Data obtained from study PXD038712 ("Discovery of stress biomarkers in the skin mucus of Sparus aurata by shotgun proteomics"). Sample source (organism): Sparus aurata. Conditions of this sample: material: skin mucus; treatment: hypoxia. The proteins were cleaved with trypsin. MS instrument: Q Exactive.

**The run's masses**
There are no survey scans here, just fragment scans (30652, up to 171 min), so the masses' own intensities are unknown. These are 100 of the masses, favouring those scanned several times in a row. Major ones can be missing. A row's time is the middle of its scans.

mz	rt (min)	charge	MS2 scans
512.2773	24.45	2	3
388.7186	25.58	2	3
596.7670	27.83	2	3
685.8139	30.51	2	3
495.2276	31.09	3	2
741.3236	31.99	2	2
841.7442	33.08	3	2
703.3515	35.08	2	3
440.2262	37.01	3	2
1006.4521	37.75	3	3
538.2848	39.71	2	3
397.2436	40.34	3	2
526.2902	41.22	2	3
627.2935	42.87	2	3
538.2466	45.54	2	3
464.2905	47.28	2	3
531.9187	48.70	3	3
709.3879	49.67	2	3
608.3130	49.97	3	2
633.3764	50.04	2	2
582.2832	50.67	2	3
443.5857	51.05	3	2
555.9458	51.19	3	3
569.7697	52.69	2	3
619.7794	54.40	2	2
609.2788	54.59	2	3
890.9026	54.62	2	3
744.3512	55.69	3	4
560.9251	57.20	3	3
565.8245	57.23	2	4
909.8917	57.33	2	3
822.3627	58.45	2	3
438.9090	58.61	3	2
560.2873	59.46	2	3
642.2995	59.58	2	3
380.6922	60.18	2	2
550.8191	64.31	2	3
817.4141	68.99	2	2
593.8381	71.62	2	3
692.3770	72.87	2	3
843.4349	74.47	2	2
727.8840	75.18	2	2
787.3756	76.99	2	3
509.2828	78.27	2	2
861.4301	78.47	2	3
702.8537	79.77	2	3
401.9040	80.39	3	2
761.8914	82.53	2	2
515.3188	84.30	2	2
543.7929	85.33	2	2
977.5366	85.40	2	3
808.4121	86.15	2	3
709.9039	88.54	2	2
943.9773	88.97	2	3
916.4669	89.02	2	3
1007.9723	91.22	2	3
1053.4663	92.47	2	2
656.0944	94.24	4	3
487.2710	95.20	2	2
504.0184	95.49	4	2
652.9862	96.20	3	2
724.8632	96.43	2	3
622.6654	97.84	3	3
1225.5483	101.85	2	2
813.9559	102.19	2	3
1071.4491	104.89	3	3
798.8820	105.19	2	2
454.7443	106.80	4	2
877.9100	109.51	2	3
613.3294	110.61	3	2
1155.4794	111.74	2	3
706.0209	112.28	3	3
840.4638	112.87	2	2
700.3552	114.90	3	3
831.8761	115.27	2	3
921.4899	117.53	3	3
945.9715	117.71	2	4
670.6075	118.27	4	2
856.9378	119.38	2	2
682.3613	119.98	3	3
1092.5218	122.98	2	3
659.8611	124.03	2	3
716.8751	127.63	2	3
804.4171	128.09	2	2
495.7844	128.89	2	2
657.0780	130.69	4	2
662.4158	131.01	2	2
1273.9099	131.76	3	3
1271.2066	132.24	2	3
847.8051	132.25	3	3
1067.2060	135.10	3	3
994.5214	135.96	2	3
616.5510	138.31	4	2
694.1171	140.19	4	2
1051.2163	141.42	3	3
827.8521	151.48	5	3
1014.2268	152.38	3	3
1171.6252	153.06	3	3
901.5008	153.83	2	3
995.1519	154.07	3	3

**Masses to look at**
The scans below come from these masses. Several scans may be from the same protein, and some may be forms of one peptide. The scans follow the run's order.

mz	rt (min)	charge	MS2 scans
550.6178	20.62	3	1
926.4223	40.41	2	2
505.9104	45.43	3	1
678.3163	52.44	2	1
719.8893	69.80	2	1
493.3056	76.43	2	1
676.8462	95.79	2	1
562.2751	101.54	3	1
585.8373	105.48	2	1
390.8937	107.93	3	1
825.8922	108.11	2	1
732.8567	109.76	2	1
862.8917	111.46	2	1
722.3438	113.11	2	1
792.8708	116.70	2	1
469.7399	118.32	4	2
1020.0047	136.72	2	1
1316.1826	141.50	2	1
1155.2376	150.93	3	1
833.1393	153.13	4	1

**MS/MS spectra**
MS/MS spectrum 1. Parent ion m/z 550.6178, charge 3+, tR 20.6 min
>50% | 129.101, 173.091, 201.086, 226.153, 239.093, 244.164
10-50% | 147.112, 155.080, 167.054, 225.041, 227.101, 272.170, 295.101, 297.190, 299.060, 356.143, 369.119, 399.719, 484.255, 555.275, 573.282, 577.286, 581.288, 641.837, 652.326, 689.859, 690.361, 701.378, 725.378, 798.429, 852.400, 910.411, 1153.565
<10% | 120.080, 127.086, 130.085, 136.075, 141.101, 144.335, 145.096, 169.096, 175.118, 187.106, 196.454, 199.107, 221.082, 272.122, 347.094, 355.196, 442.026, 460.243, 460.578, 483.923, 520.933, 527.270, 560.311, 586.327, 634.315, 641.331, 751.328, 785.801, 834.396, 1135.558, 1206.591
Candidate peptides:
1. AEAPKPEEPKAEEPK, probability 99%
Protein: Zgc:174935 (zgc:174935, A0A671WX05)
Assignments: {"y1-H2O": 129.101, "y1-NH3": 130.085, "internal AP-CO": 141.101, "y1": 147.112, "internal AP": 169.096, "a2": 173.091, "y3++": 187.106, "internal PE-CO": 199.107, "b2": 201.086, "y2-H2O": 226.153, "internal PE": 227.101, "y2": 244.164, "b3": 272.122, "internal APK": 297.190, "y3-H2O": 355.196, "internal PEE": 356.143, "y7++": 399.719, "y12+++": 460.243, "y12+++ 13C": 460.578, "y13+++": 483.923, "y13+++ 13C": 484.255, "y5-H2O": 555.275, "y5": 573.282, "y10++": 577.286, "internal PKPEE": 581.288, "y11++": 641.331, "y11++ 13C": 641.837, "internal PEEPKA": 652.326, "y12++": 689.859, "y12++ 13C": 690.361, "y6": 701.378, "y13++": 725.378, "y7": 798.429, "b8-H2O": 834.396, "b8": 852.400, "y10-H2O": 1135.558, "y10": 1153.565}

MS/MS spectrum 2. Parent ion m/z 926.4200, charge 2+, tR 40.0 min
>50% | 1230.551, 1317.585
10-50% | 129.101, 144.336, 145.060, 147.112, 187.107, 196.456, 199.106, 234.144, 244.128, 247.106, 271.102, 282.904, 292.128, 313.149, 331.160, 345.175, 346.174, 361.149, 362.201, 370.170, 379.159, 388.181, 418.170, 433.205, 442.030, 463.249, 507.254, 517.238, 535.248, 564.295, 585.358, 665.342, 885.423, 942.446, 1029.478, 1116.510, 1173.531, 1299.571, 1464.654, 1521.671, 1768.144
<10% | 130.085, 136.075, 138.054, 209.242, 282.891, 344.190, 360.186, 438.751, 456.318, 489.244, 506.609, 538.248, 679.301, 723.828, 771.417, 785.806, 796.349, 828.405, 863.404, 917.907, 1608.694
Candidate peptides: no reliable match

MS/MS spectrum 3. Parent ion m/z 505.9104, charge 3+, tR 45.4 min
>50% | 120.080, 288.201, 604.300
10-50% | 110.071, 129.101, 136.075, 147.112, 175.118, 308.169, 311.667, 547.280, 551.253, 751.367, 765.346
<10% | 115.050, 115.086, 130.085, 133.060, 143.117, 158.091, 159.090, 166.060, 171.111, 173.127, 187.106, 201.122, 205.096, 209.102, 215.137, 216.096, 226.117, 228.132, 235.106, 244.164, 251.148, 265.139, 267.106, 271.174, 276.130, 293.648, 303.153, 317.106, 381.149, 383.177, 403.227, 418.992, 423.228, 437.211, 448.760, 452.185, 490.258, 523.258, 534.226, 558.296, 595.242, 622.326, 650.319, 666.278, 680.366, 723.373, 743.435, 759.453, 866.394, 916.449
Candidate peptides:
1. VAHENVDFGGSDIR, probability 99%
Protein: Apple domain-containing protein (LOC115578350, A0A671U235)
Assignments: {"imm(H)": 110.071, "internal GG": 115.050, "imm(F)": 120.080, "a2": 143.117, "y1-NH3": 158.091, "b2": 171.111, "y1": 175.118, "internal FG": 205.096, "internal AH": 209.102, "y5-H2O++": 265.139, "internal HE": 267.106, "y2-NH3": 271.174, "b5++": 276.130, "y2": 288.201, "y6-H2O++": 293.648, "b3": 308.169, "internal GGSD": 317.106, "internal HEN": 381.149, "b7++": 383.177, "y3": 403.227, "b4": 437.211, "internal AHEN": 452.185, "y4": 490.258, "a5": 523.258, "b5-NH3": 534.226, "y5": 547.280, "b5": 551.253, "y6": 604.300, "a6": 622.326, "b6": 650.319, "y7": 751.367, "b7": 765.346, "y8": 866.394}

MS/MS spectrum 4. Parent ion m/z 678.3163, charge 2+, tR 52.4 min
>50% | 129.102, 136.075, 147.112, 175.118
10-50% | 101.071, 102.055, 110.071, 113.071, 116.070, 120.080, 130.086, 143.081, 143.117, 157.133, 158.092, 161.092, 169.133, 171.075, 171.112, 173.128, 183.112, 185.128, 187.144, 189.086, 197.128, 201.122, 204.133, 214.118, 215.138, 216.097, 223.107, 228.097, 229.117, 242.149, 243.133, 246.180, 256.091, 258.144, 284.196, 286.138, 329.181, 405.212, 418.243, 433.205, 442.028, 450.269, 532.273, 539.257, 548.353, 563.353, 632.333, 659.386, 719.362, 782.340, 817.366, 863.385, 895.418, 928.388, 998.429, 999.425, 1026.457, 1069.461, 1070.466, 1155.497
Candidate peptides:
1. VTEMLQDSYGGR, probability 99%
Protein: Protein misato homolog 1 (MSTO1, A0A671Z347)
Assignments: {"imm(Q)": 101.071, "imm(E)": 102.055, "imm(Y)": 136.075, "y1-NH3": 158.092, "a2": 173.128, "y1": 175.118, "b2-H2O": 183.112, "b2": 201.122, "y5": 539.257, "y7": 782.340, "b7": 817.366, "y8": 895.418, "y9": 1026.457, "y10": 1155.497}

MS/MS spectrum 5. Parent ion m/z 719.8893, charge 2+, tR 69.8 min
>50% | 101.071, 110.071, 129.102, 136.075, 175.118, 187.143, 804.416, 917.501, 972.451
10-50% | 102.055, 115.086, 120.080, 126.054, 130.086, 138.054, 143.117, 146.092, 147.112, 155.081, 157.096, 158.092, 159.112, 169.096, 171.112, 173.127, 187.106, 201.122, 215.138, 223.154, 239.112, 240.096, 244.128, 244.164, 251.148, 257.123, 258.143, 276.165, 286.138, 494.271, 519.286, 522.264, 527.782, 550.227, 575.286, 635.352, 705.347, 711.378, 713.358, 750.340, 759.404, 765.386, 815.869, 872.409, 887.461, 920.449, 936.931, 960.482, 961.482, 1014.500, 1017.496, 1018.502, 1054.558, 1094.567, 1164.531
Candidate peptides:
1. GVEVHIVADAVSSR, probability 99%
Protein: Isochorismatase domain containing 2 (ISOC2, A0A671WEM9)
Assignments: {"imm(E)": 102.055, "imm(H)": 110.071, "a2": 129.102, "b2": 157.096, "y1-NH3": 158.092, "y1": 175.118, "a3": 258.143, "b3": 286.138, "a5": 494.271, "y5": 519.286, "b5": 522.264, "y10++": 527.782, "b6": 635.352, "y7": 705.347, "y8": 804.416, "y9": 917.501, "y10": 1054.558}

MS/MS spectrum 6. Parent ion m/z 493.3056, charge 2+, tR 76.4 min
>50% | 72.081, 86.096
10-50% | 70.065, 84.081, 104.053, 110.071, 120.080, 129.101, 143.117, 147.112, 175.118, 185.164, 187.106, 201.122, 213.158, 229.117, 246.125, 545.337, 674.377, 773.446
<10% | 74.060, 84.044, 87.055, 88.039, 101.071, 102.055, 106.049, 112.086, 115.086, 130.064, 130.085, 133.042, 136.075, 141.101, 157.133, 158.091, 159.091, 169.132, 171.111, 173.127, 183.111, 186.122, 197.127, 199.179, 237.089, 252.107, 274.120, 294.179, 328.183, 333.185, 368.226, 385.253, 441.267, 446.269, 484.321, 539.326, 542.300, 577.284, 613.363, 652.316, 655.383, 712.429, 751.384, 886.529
Candidate peptides:
1. VLVEVLASR, probability 99%
Protein: Annexin (ANXA5, A0A671YXJ0)
Assignments: {"imm(V)": 72.081, "imm(E-H2O)": 84.044, "imm(L/I)": 86.096, "imm(E)": 102.055, "imm(R-NH3)": 112.086, "y1-NH3": 158.091, "y1": 175.118, "a2": 185.164, "internal VE-CO": 201.122, "b2": 213.158, "internal VE": 229.117, "internal VEV": 328.183, "y3": 333.185, "b4": 441.267, "y4": 446.269, "y5": 545.337, "y6": 674.377, "y7": 773.446, "y8": 886.529}

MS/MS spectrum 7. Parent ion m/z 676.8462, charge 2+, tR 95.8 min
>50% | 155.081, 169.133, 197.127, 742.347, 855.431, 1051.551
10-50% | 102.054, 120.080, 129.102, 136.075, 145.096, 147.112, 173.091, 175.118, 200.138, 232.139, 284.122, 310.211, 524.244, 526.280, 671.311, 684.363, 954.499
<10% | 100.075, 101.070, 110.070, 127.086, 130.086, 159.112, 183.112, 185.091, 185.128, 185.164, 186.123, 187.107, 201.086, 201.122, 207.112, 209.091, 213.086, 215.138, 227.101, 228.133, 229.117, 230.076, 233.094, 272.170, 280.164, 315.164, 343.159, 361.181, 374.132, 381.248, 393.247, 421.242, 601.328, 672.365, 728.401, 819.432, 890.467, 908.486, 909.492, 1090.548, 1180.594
Candidate peptides:
1. ATEPVIAFYEGR, probability 99%
Protein: Adenylate kinase isoenzyme 1 (AK1, A0A671VBF9)
Assignments: {"imm(E)": 102.054, "imm(F)": 120.080, "imm(Y)": 136.075, "a2": 145.096, "b2-H2O": 155.081, "internal PV-CO": 169.133, "b2": 173.091, "y1": 175.118, "internal IA": 185.128, "internal PV": 197.127, "internal EP-H2O": 209.091, "internal EP": 227.101, "y2": 232.139, "b3-H2O": 284.122, "internal PVI": 310.211, "y3": 361.181, "internal PVIA": 381.248, "y4": 524.244, "y9++": 526.280, "y5": 671.311, "y6": 742.347, "y7": 855.431, "y8": 954.499, "y9": 1051.551, "y10": 1180.594}

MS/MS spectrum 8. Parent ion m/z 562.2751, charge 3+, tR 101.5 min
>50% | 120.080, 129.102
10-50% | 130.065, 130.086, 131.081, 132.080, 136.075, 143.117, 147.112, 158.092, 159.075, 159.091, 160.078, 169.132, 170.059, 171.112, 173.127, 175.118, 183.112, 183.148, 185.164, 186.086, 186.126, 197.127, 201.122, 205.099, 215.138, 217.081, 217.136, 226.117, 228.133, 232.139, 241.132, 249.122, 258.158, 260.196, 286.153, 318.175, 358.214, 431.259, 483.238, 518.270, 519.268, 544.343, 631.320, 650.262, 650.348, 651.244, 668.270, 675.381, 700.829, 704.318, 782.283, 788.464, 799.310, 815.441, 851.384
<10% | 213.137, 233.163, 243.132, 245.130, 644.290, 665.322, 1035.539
Candidate peptides:
1. (pyro)-QHSNSNM(ox)VIMLIGNK, probability 98%
Protein: RAB2A, member RAS oncogene family (RAB2A, A0A671XT78)
Assignments: {"y1-H2O": 129.102, "y1-NH3": 130.086, "y2++": 131.081, "y1": 147.112, "y3": 318.175, "y4": 431.259, "y5": 544.343, "b6": 651.244, "y6": 675.381, "b13-NH3++": 704.318, "y7": 788.464}

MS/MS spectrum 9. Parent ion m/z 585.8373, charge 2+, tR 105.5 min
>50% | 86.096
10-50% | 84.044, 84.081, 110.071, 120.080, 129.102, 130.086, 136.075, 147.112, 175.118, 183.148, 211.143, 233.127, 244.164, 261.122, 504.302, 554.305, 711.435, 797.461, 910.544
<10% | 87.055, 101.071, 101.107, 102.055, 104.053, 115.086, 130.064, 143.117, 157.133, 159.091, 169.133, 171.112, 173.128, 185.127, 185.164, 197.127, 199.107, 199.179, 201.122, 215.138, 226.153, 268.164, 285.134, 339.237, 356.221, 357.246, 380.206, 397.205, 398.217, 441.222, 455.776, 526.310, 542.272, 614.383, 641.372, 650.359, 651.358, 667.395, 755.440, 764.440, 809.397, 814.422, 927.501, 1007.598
Candidate peptides:
1. YPLGVHFLPK, probability 99%
Protein: adenosylhomocysteinase (AHCY, A0A671UQ44)
Assignments: {"imm(K-NH3)": 84.081, "imm(L/I)": 86.096, "imm(K)": 101.107, "imm(H)": 110.071, "imm(F)": 120.080, "y1-H2O": 129.102, "y1-NH3": 130.086, "imm(Y)": 136.075, "internal LG-CO": 143.117, "y1": 147.112, "internal LG": 171.112, "internal PL-CO": 183.148, "internal PL": 211.143, "y2-H2O": 226.153, "a2": 233.127, "y2": 244.164, "b2": 261.122, "internal PLG": 268.164, "internal HF": 285.134, "y3-H2O": 339.237, "y3": 357.246, "internal HFL": 398.217, "internal GVHF": 441.222, "y8++": 455.776, "y9++": 504.302, "y5": 641.372, "internal PLGVHF": 651.358, "y7": 797.461, "b7": 814.422, "y8": 910.544, "b8": 927.501, "y9": 1007.598}

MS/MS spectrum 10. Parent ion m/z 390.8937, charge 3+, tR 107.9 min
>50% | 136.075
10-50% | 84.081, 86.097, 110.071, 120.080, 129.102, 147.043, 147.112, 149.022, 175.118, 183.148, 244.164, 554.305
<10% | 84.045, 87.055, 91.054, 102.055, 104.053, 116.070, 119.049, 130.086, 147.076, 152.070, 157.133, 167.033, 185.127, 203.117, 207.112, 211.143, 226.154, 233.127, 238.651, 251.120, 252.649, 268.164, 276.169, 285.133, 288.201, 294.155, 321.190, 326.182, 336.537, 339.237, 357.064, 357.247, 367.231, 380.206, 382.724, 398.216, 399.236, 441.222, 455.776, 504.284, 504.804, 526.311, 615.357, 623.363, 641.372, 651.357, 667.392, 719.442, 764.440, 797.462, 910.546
The same neutral mass as scan 9, at another charge, but 2 min later. Recurring here: that scan's y1, y2, y3, y5, y7, y8 and y8++.
Candidate peptides:
1. YPLGVHFLPK, probability 99%
Protein: adenosylhomocysteinase (AHCY, A0A671UQ44)
Assignments: {"imm(K-NH3)": 84.081, "imm(L/I)": 86.097, "imm(H)": 110.071, "imm(F)": 120.080, "y1-H2O": 129.102, "y1-NH3": 130.086, "imm(Y)": 136.075, "y1": 147.112, "internal PL-CO": 183.148, "internal PL": 211.143, "y2-H2O": 226.154, "a2": 233.127, "y2": 244.164, "internal PLG": 268.164, "internal HF": 285.133, "internal GVH": 294.155, "y5++": 321.190, "y9+++": 336.537, "y3-H2O": 339.237, "y3": 357.247, "internal PLGV": 367.231, "internal HFL": 398.216, "y7++": 399.236, "internal GVHF": 441.222, "y8++": 455.776, "y5": 641.372, "internal PLGVHF": 651.357, "y7": 797.462, "y8": 910.546}

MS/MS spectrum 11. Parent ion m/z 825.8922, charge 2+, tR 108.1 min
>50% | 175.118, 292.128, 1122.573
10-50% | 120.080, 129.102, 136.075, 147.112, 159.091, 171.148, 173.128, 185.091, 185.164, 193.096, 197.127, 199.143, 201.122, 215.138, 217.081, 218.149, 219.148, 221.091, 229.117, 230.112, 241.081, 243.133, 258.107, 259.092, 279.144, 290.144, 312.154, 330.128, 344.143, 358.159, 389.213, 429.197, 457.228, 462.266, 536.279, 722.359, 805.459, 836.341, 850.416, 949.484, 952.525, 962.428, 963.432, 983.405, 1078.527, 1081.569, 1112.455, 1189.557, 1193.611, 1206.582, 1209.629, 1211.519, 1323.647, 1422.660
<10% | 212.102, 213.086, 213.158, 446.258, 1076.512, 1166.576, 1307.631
Candidate peptides:
1. VEDTQEVQWFVDR, probability 99%
Protein: Citramalyl-CoA lyase, mitochondrial (CLYBL, A0A671U6K9)
Assignments: {"imm(F)": 120.080, "imm(W)": 159.091, "y1": 175.118, "a2": 201.122, "b2": 229.117, "y2": 290.144, "b3": 344.143, "y3": 389.213, "y4": 536.279, "y5": 722.359, "y6": 850.416, "y7": 949.484, "y8": 1078.527, "y9-NH3": 1189.557, "y9": 1206.582, "y10": 1307.631, "y11": 1422.660}
Another precursor seems to contribute: VVEEAPSTFLDSVTR, 2+, precursor 825.43. Ions: b2 199.143, b4 457.228, y4 462.266, y10 1122.573, y11 1193.611

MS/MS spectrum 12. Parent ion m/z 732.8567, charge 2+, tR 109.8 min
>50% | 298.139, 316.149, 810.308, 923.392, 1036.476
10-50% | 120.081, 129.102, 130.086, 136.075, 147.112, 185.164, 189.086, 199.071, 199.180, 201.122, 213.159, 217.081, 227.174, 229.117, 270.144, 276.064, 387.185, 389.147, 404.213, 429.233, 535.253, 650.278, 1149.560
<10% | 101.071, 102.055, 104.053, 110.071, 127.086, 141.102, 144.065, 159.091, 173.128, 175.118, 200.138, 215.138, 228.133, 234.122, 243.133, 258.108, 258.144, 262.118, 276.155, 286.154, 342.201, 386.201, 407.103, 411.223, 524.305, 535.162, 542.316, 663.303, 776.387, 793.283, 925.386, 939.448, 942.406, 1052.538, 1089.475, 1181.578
Candidate peptides:
1. DTVLLLC(cam)DMQEK, probability 99%
Protein: Isochorismatase domain containing 2 (ISOC2, A0A671WEM9)
Assignments: {"imm(Q)": 101.071, "imm(E)": 102.055, "imm(M)": 104.053, "y1-H2O": 129.102, "y1-NH3": 130.086, "y1": 147.112, "internal TV-CO": 173.128, "internal VL-CO": 185.164, "a2": 189.086, "b2-H2O": 199.071, "internal LL-CO": 199.180, "internal TV": 201.122, "internal VL": 213.159, "b2": 217.081, "internal LL": 227.174, "internal QE": 258.108, "y2-H2O": 258.144, "internal C(cam)D": 276.064, "y2": 276.155, "b3-H2O": 298.139, "b3": 316.149, "y3-H2O": 386.201, "y3-NH3": 387.185, "internal LC(cam)D": 389.147, "y3": 404.213, "internal C(cam)DM": 407.103, "b4-H2O": 411.223, "b4": 429.233, "b5-H2O": 524.305, "internal C(cam)DMQ": 535.162, "y4": 535.253, "b5": 542.316, "y5": 650.278, "y6-NH3": 793.283, "y6": 810.308, "y7": 923.392, "y8": 1036.476, "y9": 1149.560}

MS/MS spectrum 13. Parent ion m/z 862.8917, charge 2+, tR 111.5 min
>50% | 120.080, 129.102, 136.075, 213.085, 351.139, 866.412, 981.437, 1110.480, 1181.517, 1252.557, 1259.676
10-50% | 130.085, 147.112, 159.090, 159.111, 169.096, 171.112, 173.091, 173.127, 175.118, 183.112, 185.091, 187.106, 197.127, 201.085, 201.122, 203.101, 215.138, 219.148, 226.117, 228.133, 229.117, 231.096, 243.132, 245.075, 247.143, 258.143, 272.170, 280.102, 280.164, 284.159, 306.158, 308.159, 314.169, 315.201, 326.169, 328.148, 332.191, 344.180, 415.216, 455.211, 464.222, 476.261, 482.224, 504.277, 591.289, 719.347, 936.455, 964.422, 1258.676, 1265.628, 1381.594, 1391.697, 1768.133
Candidate peptides:
1. ETLEAAEDFQDAVMR, probability 99%
Protein: N-acylethanolamine-hydrolyzing acid amidase (LOC115582598, A0A671X4U9)
Assignments: {"imm(F)": 120.080, "internal AV": 171.112, "internal EA-CO": 173.091, "y1": 175.118, "internal TL-H2O": 197.127, "internal EA": 201.085, "a2": 203.101, "b2-H2O": 213.085, "internal TL": 215.138, "b2": 231.096, "internal LE": 243.132, "internal ED": 245.075, "y2": 306.158, "internal LEA": 314.169, "b3-H2O": 326.169, "b3": 344.180, "internal TLEA": 415.216, "b4-H2O": 455.211, "y4": 476.261, "y5": 591.289, "y6": 719.347, "y7": 866.412, "y8-NH3": 964.422, "y8": 981.437, "y9": 1110.480, "y10": 1181.517, "y11": 1252.557, "y12": 1381.594}

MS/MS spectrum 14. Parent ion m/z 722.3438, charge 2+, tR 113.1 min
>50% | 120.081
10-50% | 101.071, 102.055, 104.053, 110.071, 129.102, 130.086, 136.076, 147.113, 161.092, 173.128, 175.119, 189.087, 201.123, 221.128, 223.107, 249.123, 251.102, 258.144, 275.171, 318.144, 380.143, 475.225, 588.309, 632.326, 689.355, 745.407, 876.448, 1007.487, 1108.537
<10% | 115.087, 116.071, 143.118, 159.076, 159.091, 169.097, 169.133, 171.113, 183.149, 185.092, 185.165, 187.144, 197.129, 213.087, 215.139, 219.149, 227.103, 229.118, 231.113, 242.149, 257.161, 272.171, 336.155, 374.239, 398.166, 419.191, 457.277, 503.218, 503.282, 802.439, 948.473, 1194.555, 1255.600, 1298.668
Candidate peptides:
1. TSFTMMIEEVQK, probability 99%
Protein: Isochorismatase domain containing 2 (ISOC2, A0A671WEM9)
Assignments: {"imm(Q)": 101.071, "imm(E)": 102.055, "imm(M)": 104.053, "imm(F)": 120.081, "y1-H2O": 129.102, "y1-NH3": 130.086, "y1": 147.113, "a2": 161.092, "b2": 189.087, "internal EV-CO": 201.123, "internal FT-CO": 221.128, "internal EV": 229.118, "internal FT-H2O": 231.113, "internal FT": 249.123, "y2-H2O": 257.161, "y2-NH3": 258.144, "y2": 275.171, "b3-H2O": 318.144, "b3": 336.155, "y3": 374.239, "b4-H2O": 419.191, "internal MIEE": 503.218, "y4": 503.282, "y5": 632.326, "y6": 745.407, "y7": 876.448, "y8": 1007.487, "y9": 1108.537, "y10": 1255.600}

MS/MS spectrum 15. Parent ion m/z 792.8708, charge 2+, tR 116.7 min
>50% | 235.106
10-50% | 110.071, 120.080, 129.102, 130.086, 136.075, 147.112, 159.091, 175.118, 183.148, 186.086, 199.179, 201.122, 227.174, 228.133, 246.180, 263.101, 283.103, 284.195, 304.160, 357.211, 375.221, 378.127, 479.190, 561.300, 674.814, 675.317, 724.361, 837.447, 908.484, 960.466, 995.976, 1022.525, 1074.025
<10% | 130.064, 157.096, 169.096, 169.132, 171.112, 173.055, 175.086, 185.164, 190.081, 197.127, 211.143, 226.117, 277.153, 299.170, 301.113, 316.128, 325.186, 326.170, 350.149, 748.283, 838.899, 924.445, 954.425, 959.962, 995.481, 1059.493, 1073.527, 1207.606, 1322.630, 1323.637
Candidate peptides:
1. DFDGQNAIYWEVK, probability 99%
Protein: Phosphatidylcholine transfer protein (PCTP, A0A671X597)
Assignments: {"imm(F)": 120.080, "y1-H2O": 129.102, "y1-NH3": 130.086, "imm(Y)": 136.075, "y1": 147.112, "imm(W)": 159.091, "internal DG": 173.055, "internal GQ": 186.086, "a2": 235.106, "y2": 246.180, "b2": 263.101, "internal IY": 277.153, "internal NAI": 299.170, "internal DGQ": 301.113, "internal WE": 316.128, "internal YW": 350.149, "y3-H2O": 357.211, "y3": 375.221, "b3": 378.127, "internal YWE": 479.190, "y4": 561.300, "y5": 724.361, "b7": 748.283, "y6": 837.447, "y7": 908.484, "y8": 1022.525, "y10": 1207.606, "y11": 1322.630, "y11 13C": 1323.637}

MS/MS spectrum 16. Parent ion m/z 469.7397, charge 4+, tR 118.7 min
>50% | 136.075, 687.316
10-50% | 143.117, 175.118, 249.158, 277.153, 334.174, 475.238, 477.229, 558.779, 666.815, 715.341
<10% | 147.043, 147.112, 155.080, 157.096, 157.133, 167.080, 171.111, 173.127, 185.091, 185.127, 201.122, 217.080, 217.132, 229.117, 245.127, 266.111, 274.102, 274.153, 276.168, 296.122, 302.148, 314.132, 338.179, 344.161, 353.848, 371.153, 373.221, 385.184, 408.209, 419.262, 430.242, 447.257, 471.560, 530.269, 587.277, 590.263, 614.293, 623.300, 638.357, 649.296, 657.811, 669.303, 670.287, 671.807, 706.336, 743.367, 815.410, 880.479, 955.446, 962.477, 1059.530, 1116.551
Candidate peptides:
1. YLGLPSEGPFKPDHYR, probability 99%
Protein: adenosylhomocysteinase (AHCY, A0A671UQ44)
Assignments: {"imm(Y)": 136.075, "internal LG-CO": 143.117, "internal GP": 155.080, "internal PS-CO": 157.096, "internal PS-H2O": 167.080, "internal LG": 171.111, "y1": 175.118, "internal PS": 185.091, "internal SE": 217.080, "internal PF-CO": 217.132, "internal PF": 245.127, "a2": 249.158, "internal SEG": 274.102, "internal FK": 276.168, "b2": 277.153, "internal PSE-H2O": 296.122, "internal GPF": 302.148, "internal PSE": 314.132, "b3": 334.174, "y2": 338.179, "y5++": 344.161, "y8+++": 353.848, "internal PSEG": 371.153, "internal PFK": 373.221, "y6++": 408.209, "a4": 419.262, "internal GPFK": 430.242, "b4": 447.257, "y3": 475.238, "y12+++": 477.229, "y8++": 530.269, "y9++": 558.779, "y4": 590.263, "y10-H2O++": 614.293, "y10++": 623.300, "y11-H2O++": 657.811, "y11++": 666.815, "y5-H2O": 669.303, "y5-NH3": 670.287, "y5": 687.316, "y12-H2O++": 706.336, "y12++": 715.341, "y6": 815.410, "y7": 962.477, "y8": 1059.530, "y9": 1116.551}

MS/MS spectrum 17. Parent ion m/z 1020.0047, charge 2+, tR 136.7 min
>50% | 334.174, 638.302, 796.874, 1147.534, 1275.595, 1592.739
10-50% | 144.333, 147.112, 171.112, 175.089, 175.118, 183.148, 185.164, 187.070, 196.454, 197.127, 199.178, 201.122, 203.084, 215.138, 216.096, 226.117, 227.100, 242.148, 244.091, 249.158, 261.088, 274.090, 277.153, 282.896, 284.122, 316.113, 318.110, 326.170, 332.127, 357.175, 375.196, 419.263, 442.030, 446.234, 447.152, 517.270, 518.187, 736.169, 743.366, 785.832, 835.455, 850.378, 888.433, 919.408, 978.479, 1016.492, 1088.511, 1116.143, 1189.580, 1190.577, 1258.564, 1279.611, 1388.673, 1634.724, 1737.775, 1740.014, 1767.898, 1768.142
Relative to scan 16, this peptide measures about 163.07 Da heavier. Recurring here: that scan's b2 and b3. Shifted by that mass, divided by the ion's charge: scan 16's y3 to 638.302 (y4 here), y5 to 850.378 (y6 here), y6 to 978.479 (y7 here), y9 to 1279.611 (y10 here), y12++ to 796.874 (y13++ here).
Candidate peptides:
1. YLGLPSEGPFKPDHYRY, probability 90%
Protein: adenosylhomocysteinase (AHCY, A0A671UQ44)
Assignments: {"a2": 249.158, "b2": 277.153, "internal EGP": 284.122, "b3": 334.174, "y4": 638.302, "y13++": 796.874, "y6": 850.378, "y7": 978.479, "y10": 1279.611, "y13": 1592.739}
Another precursor seems to contribute: AMEADMLQMQEELAAAER, 2+, precursor 1018.96. Ions: y1 175.118, b2 203.084, b3 332.127, y3 375.196, y4 446.234, y5 517.270, b5 518.187, y8 888.433, y9 1016.492, y10 1147.534, y11 1275.595, y12 1388.673

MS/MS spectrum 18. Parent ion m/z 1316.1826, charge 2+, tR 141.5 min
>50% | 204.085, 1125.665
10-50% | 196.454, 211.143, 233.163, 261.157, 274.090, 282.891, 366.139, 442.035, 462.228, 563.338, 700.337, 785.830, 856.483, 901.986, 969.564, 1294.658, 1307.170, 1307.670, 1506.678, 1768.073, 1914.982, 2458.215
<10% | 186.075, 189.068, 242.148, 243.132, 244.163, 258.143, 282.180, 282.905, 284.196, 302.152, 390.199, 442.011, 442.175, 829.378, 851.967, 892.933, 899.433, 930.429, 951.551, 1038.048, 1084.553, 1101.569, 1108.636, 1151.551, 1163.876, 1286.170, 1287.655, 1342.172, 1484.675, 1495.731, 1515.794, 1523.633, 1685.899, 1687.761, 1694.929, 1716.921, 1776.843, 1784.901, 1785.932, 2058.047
Candidate peptides:
1. GMLQQAAETGLYQDLRPALLGTER, probability 90%
Protein: Methyltransferase-like protein 27 (LOC115591624, A0A671UQD7)
Assignments: {"b2": 189.068, "internal PAL": 282.180, "internal LLG": 284.196, "b3": 302.152, "y4": 462.228, "b7": 700.337, "b8": 829.378, "y8": 856.483, "y16++": 901.986, "b9": 930.429, "y20++": 1101.569, "y10-NH3": 1108.636, "y10": 1125.665, "y23++": 1287.655, "p-H2O++": 1307.170, "p-NH3++": 1307.670, "b14": 1506.678, "y16-NH3": 1785.932, "y17-NH3": 1914.982}

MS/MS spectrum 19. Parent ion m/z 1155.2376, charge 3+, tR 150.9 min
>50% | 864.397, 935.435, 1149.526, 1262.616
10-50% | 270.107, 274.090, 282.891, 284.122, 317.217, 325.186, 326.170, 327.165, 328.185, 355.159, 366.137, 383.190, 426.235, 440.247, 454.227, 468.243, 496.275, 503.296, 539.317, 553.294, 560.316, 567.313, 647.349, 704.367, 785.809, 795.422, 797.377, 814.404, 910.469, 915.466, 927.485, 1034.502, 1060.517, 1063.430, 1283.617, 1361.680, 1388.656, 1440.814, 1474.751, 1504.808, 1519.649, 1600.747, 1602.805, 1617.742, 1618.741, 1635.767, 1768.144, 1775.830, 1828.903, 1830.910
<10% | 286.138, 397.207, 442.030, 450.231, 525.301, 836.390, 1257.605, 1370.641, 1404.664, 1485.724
Candidate peptides:
1. GPDLAVNFLSENFSGSPEGALVLDVAC(cam)GSGWVAK, probability 99%
Protein: Methyltransferase-like protein 27 (LOC115591624, A0A671UQD7)
Assignments: {"b3": 270.107, "internal PEG": 284.122, "internal DVA": 286.138, "y3": 317.217, "internal PDL": 326.170, "internal VLD": 328.185, "internal PEGA": 355.159, "b4": 383.190, "internal PDLA": 397.207, "a5": 426.235, "b5": 454.227, "internal PEGAL": 468.243, "internal PDLAV": 496.275, "y4": 503.296, "a6": 525.301, "b6": 553.294, "y5": 560.316, "internal PEGALV": 567.313, "y6": 647.349, "y7": 704.367, "b8-NH3": 797.377, "b8": 814.404, "y8": 864.397, "b9-NH3": 910.469, "b9": 927.485, "y9": 935.435, "y10": 1034.502, "y11": 1149.526, "b12": 1257.605, "y12": 1262.616, "y13": 1361.680, "b13": 1404.664, "y14": 1474.751, "y16": 1602.805, "b16-H2O": 1617.742, "b16-NH3": 1618.741, "b16": 1635.767, "y18": 1828.903}

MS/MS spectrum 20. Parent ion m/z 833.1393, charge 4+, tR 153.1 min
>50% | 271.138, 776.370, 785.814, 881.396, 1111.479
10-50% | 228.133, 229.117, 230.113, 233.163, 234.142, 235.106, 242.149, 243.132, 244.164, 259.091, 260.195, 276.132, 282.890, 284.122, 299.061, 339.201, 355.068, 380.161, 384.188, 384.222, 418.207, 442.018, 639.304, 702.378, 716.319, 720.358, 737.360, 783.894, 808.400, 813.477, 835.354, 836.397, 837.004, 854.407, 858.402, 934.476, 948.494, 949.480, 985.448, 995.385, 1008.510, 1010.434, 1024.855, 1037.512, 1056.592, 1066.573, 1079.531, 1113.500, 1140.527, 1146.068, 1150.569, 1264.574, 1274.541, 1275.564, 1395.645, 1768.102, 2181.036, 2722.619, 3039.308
Candidate peptides: no confident match

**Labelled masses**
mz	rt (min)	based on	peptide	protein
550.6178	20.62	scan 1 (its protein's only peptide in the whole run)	AEAPKPEEPKAEEPK	Zgc:174935 (A0A671WX05) (rests on one peptide)
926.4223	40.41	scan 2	unassigned	-
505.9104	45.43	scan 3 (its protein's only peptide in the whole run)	VAHENVDFGGSDIR	Apple domain-containing protein (A0A671U235) (rests on one peptide)
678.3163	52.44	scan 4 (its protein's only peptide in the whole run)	VTEMLQDSYGGR	MSTO1 (rests on one peptide)
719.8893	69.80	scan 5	GVEVHIVADAVSSR	ISOC2
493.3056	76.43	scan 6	VLVEVLASR	ANXA5
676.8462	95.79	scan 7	ATEPVIAFYEGR	AK1
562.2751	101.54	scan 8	(pyro)-QHSNSNM(ox)VIMLIGNK	RAB2A
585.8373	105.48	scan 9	YPLGVHFLPK	AHCY
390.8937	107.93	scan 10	YPLGVHFLPK	AHCY
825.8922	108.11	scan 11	VEDTQEVQWFVDR	CLYBL
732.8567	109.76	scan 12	DTVLLLC(cam)DMQEK	ISOC2
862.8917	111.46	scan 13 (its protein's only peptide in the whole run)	ETLEAAEDFQDAVMR	N-acylethanolamine-hydrolyzing acid amidase (A0A671X4U9) (rests on one peptide)
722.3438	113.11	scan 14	TSFTMMIEEVQK	ISOC2
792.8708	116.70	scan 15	DFDGQNAIYWEVK	PCTP
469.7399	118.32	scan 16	YLGLPSEGPFKPDHYR	AHCY
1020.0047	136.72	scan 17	YLGLPSEGPFKPDHYRY	AHCY
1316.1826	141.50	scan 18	GMLQQAAETGLYQDLRPALLGTER	Methyltransferase-like protein 27 (A0A671UQD7)
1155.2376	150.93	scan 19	GPDLAVNFLSENFSGSPEGALVLDVAC(cam)GSGWVAK	Methyltransferase-like protein 27 (A0A671UQD7)
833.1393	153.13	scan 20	unassigned	-

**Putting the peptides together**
- Scans 5, 12 and 14: 3 peptides of Isochorismatase domain containing 2 (ISOC2, A0A671WEM9). These scans cover residues 11-22, 79-90 and 123-136 of its 203 residues.
- Scans 9, 10, 16 and 17: 3 peptides of adenosylhomocysteinase (AHCY, A0A671UQ44). These scans cover residues 380-389 and 417-433 of its 433 residues.
- Scans 18 and 19: 2 peptides of Methyltransferase-like protein 27 (LOC115591624, A0A671UQD7). These scans cover residues 48-81 and 99-122 of its 241 residues.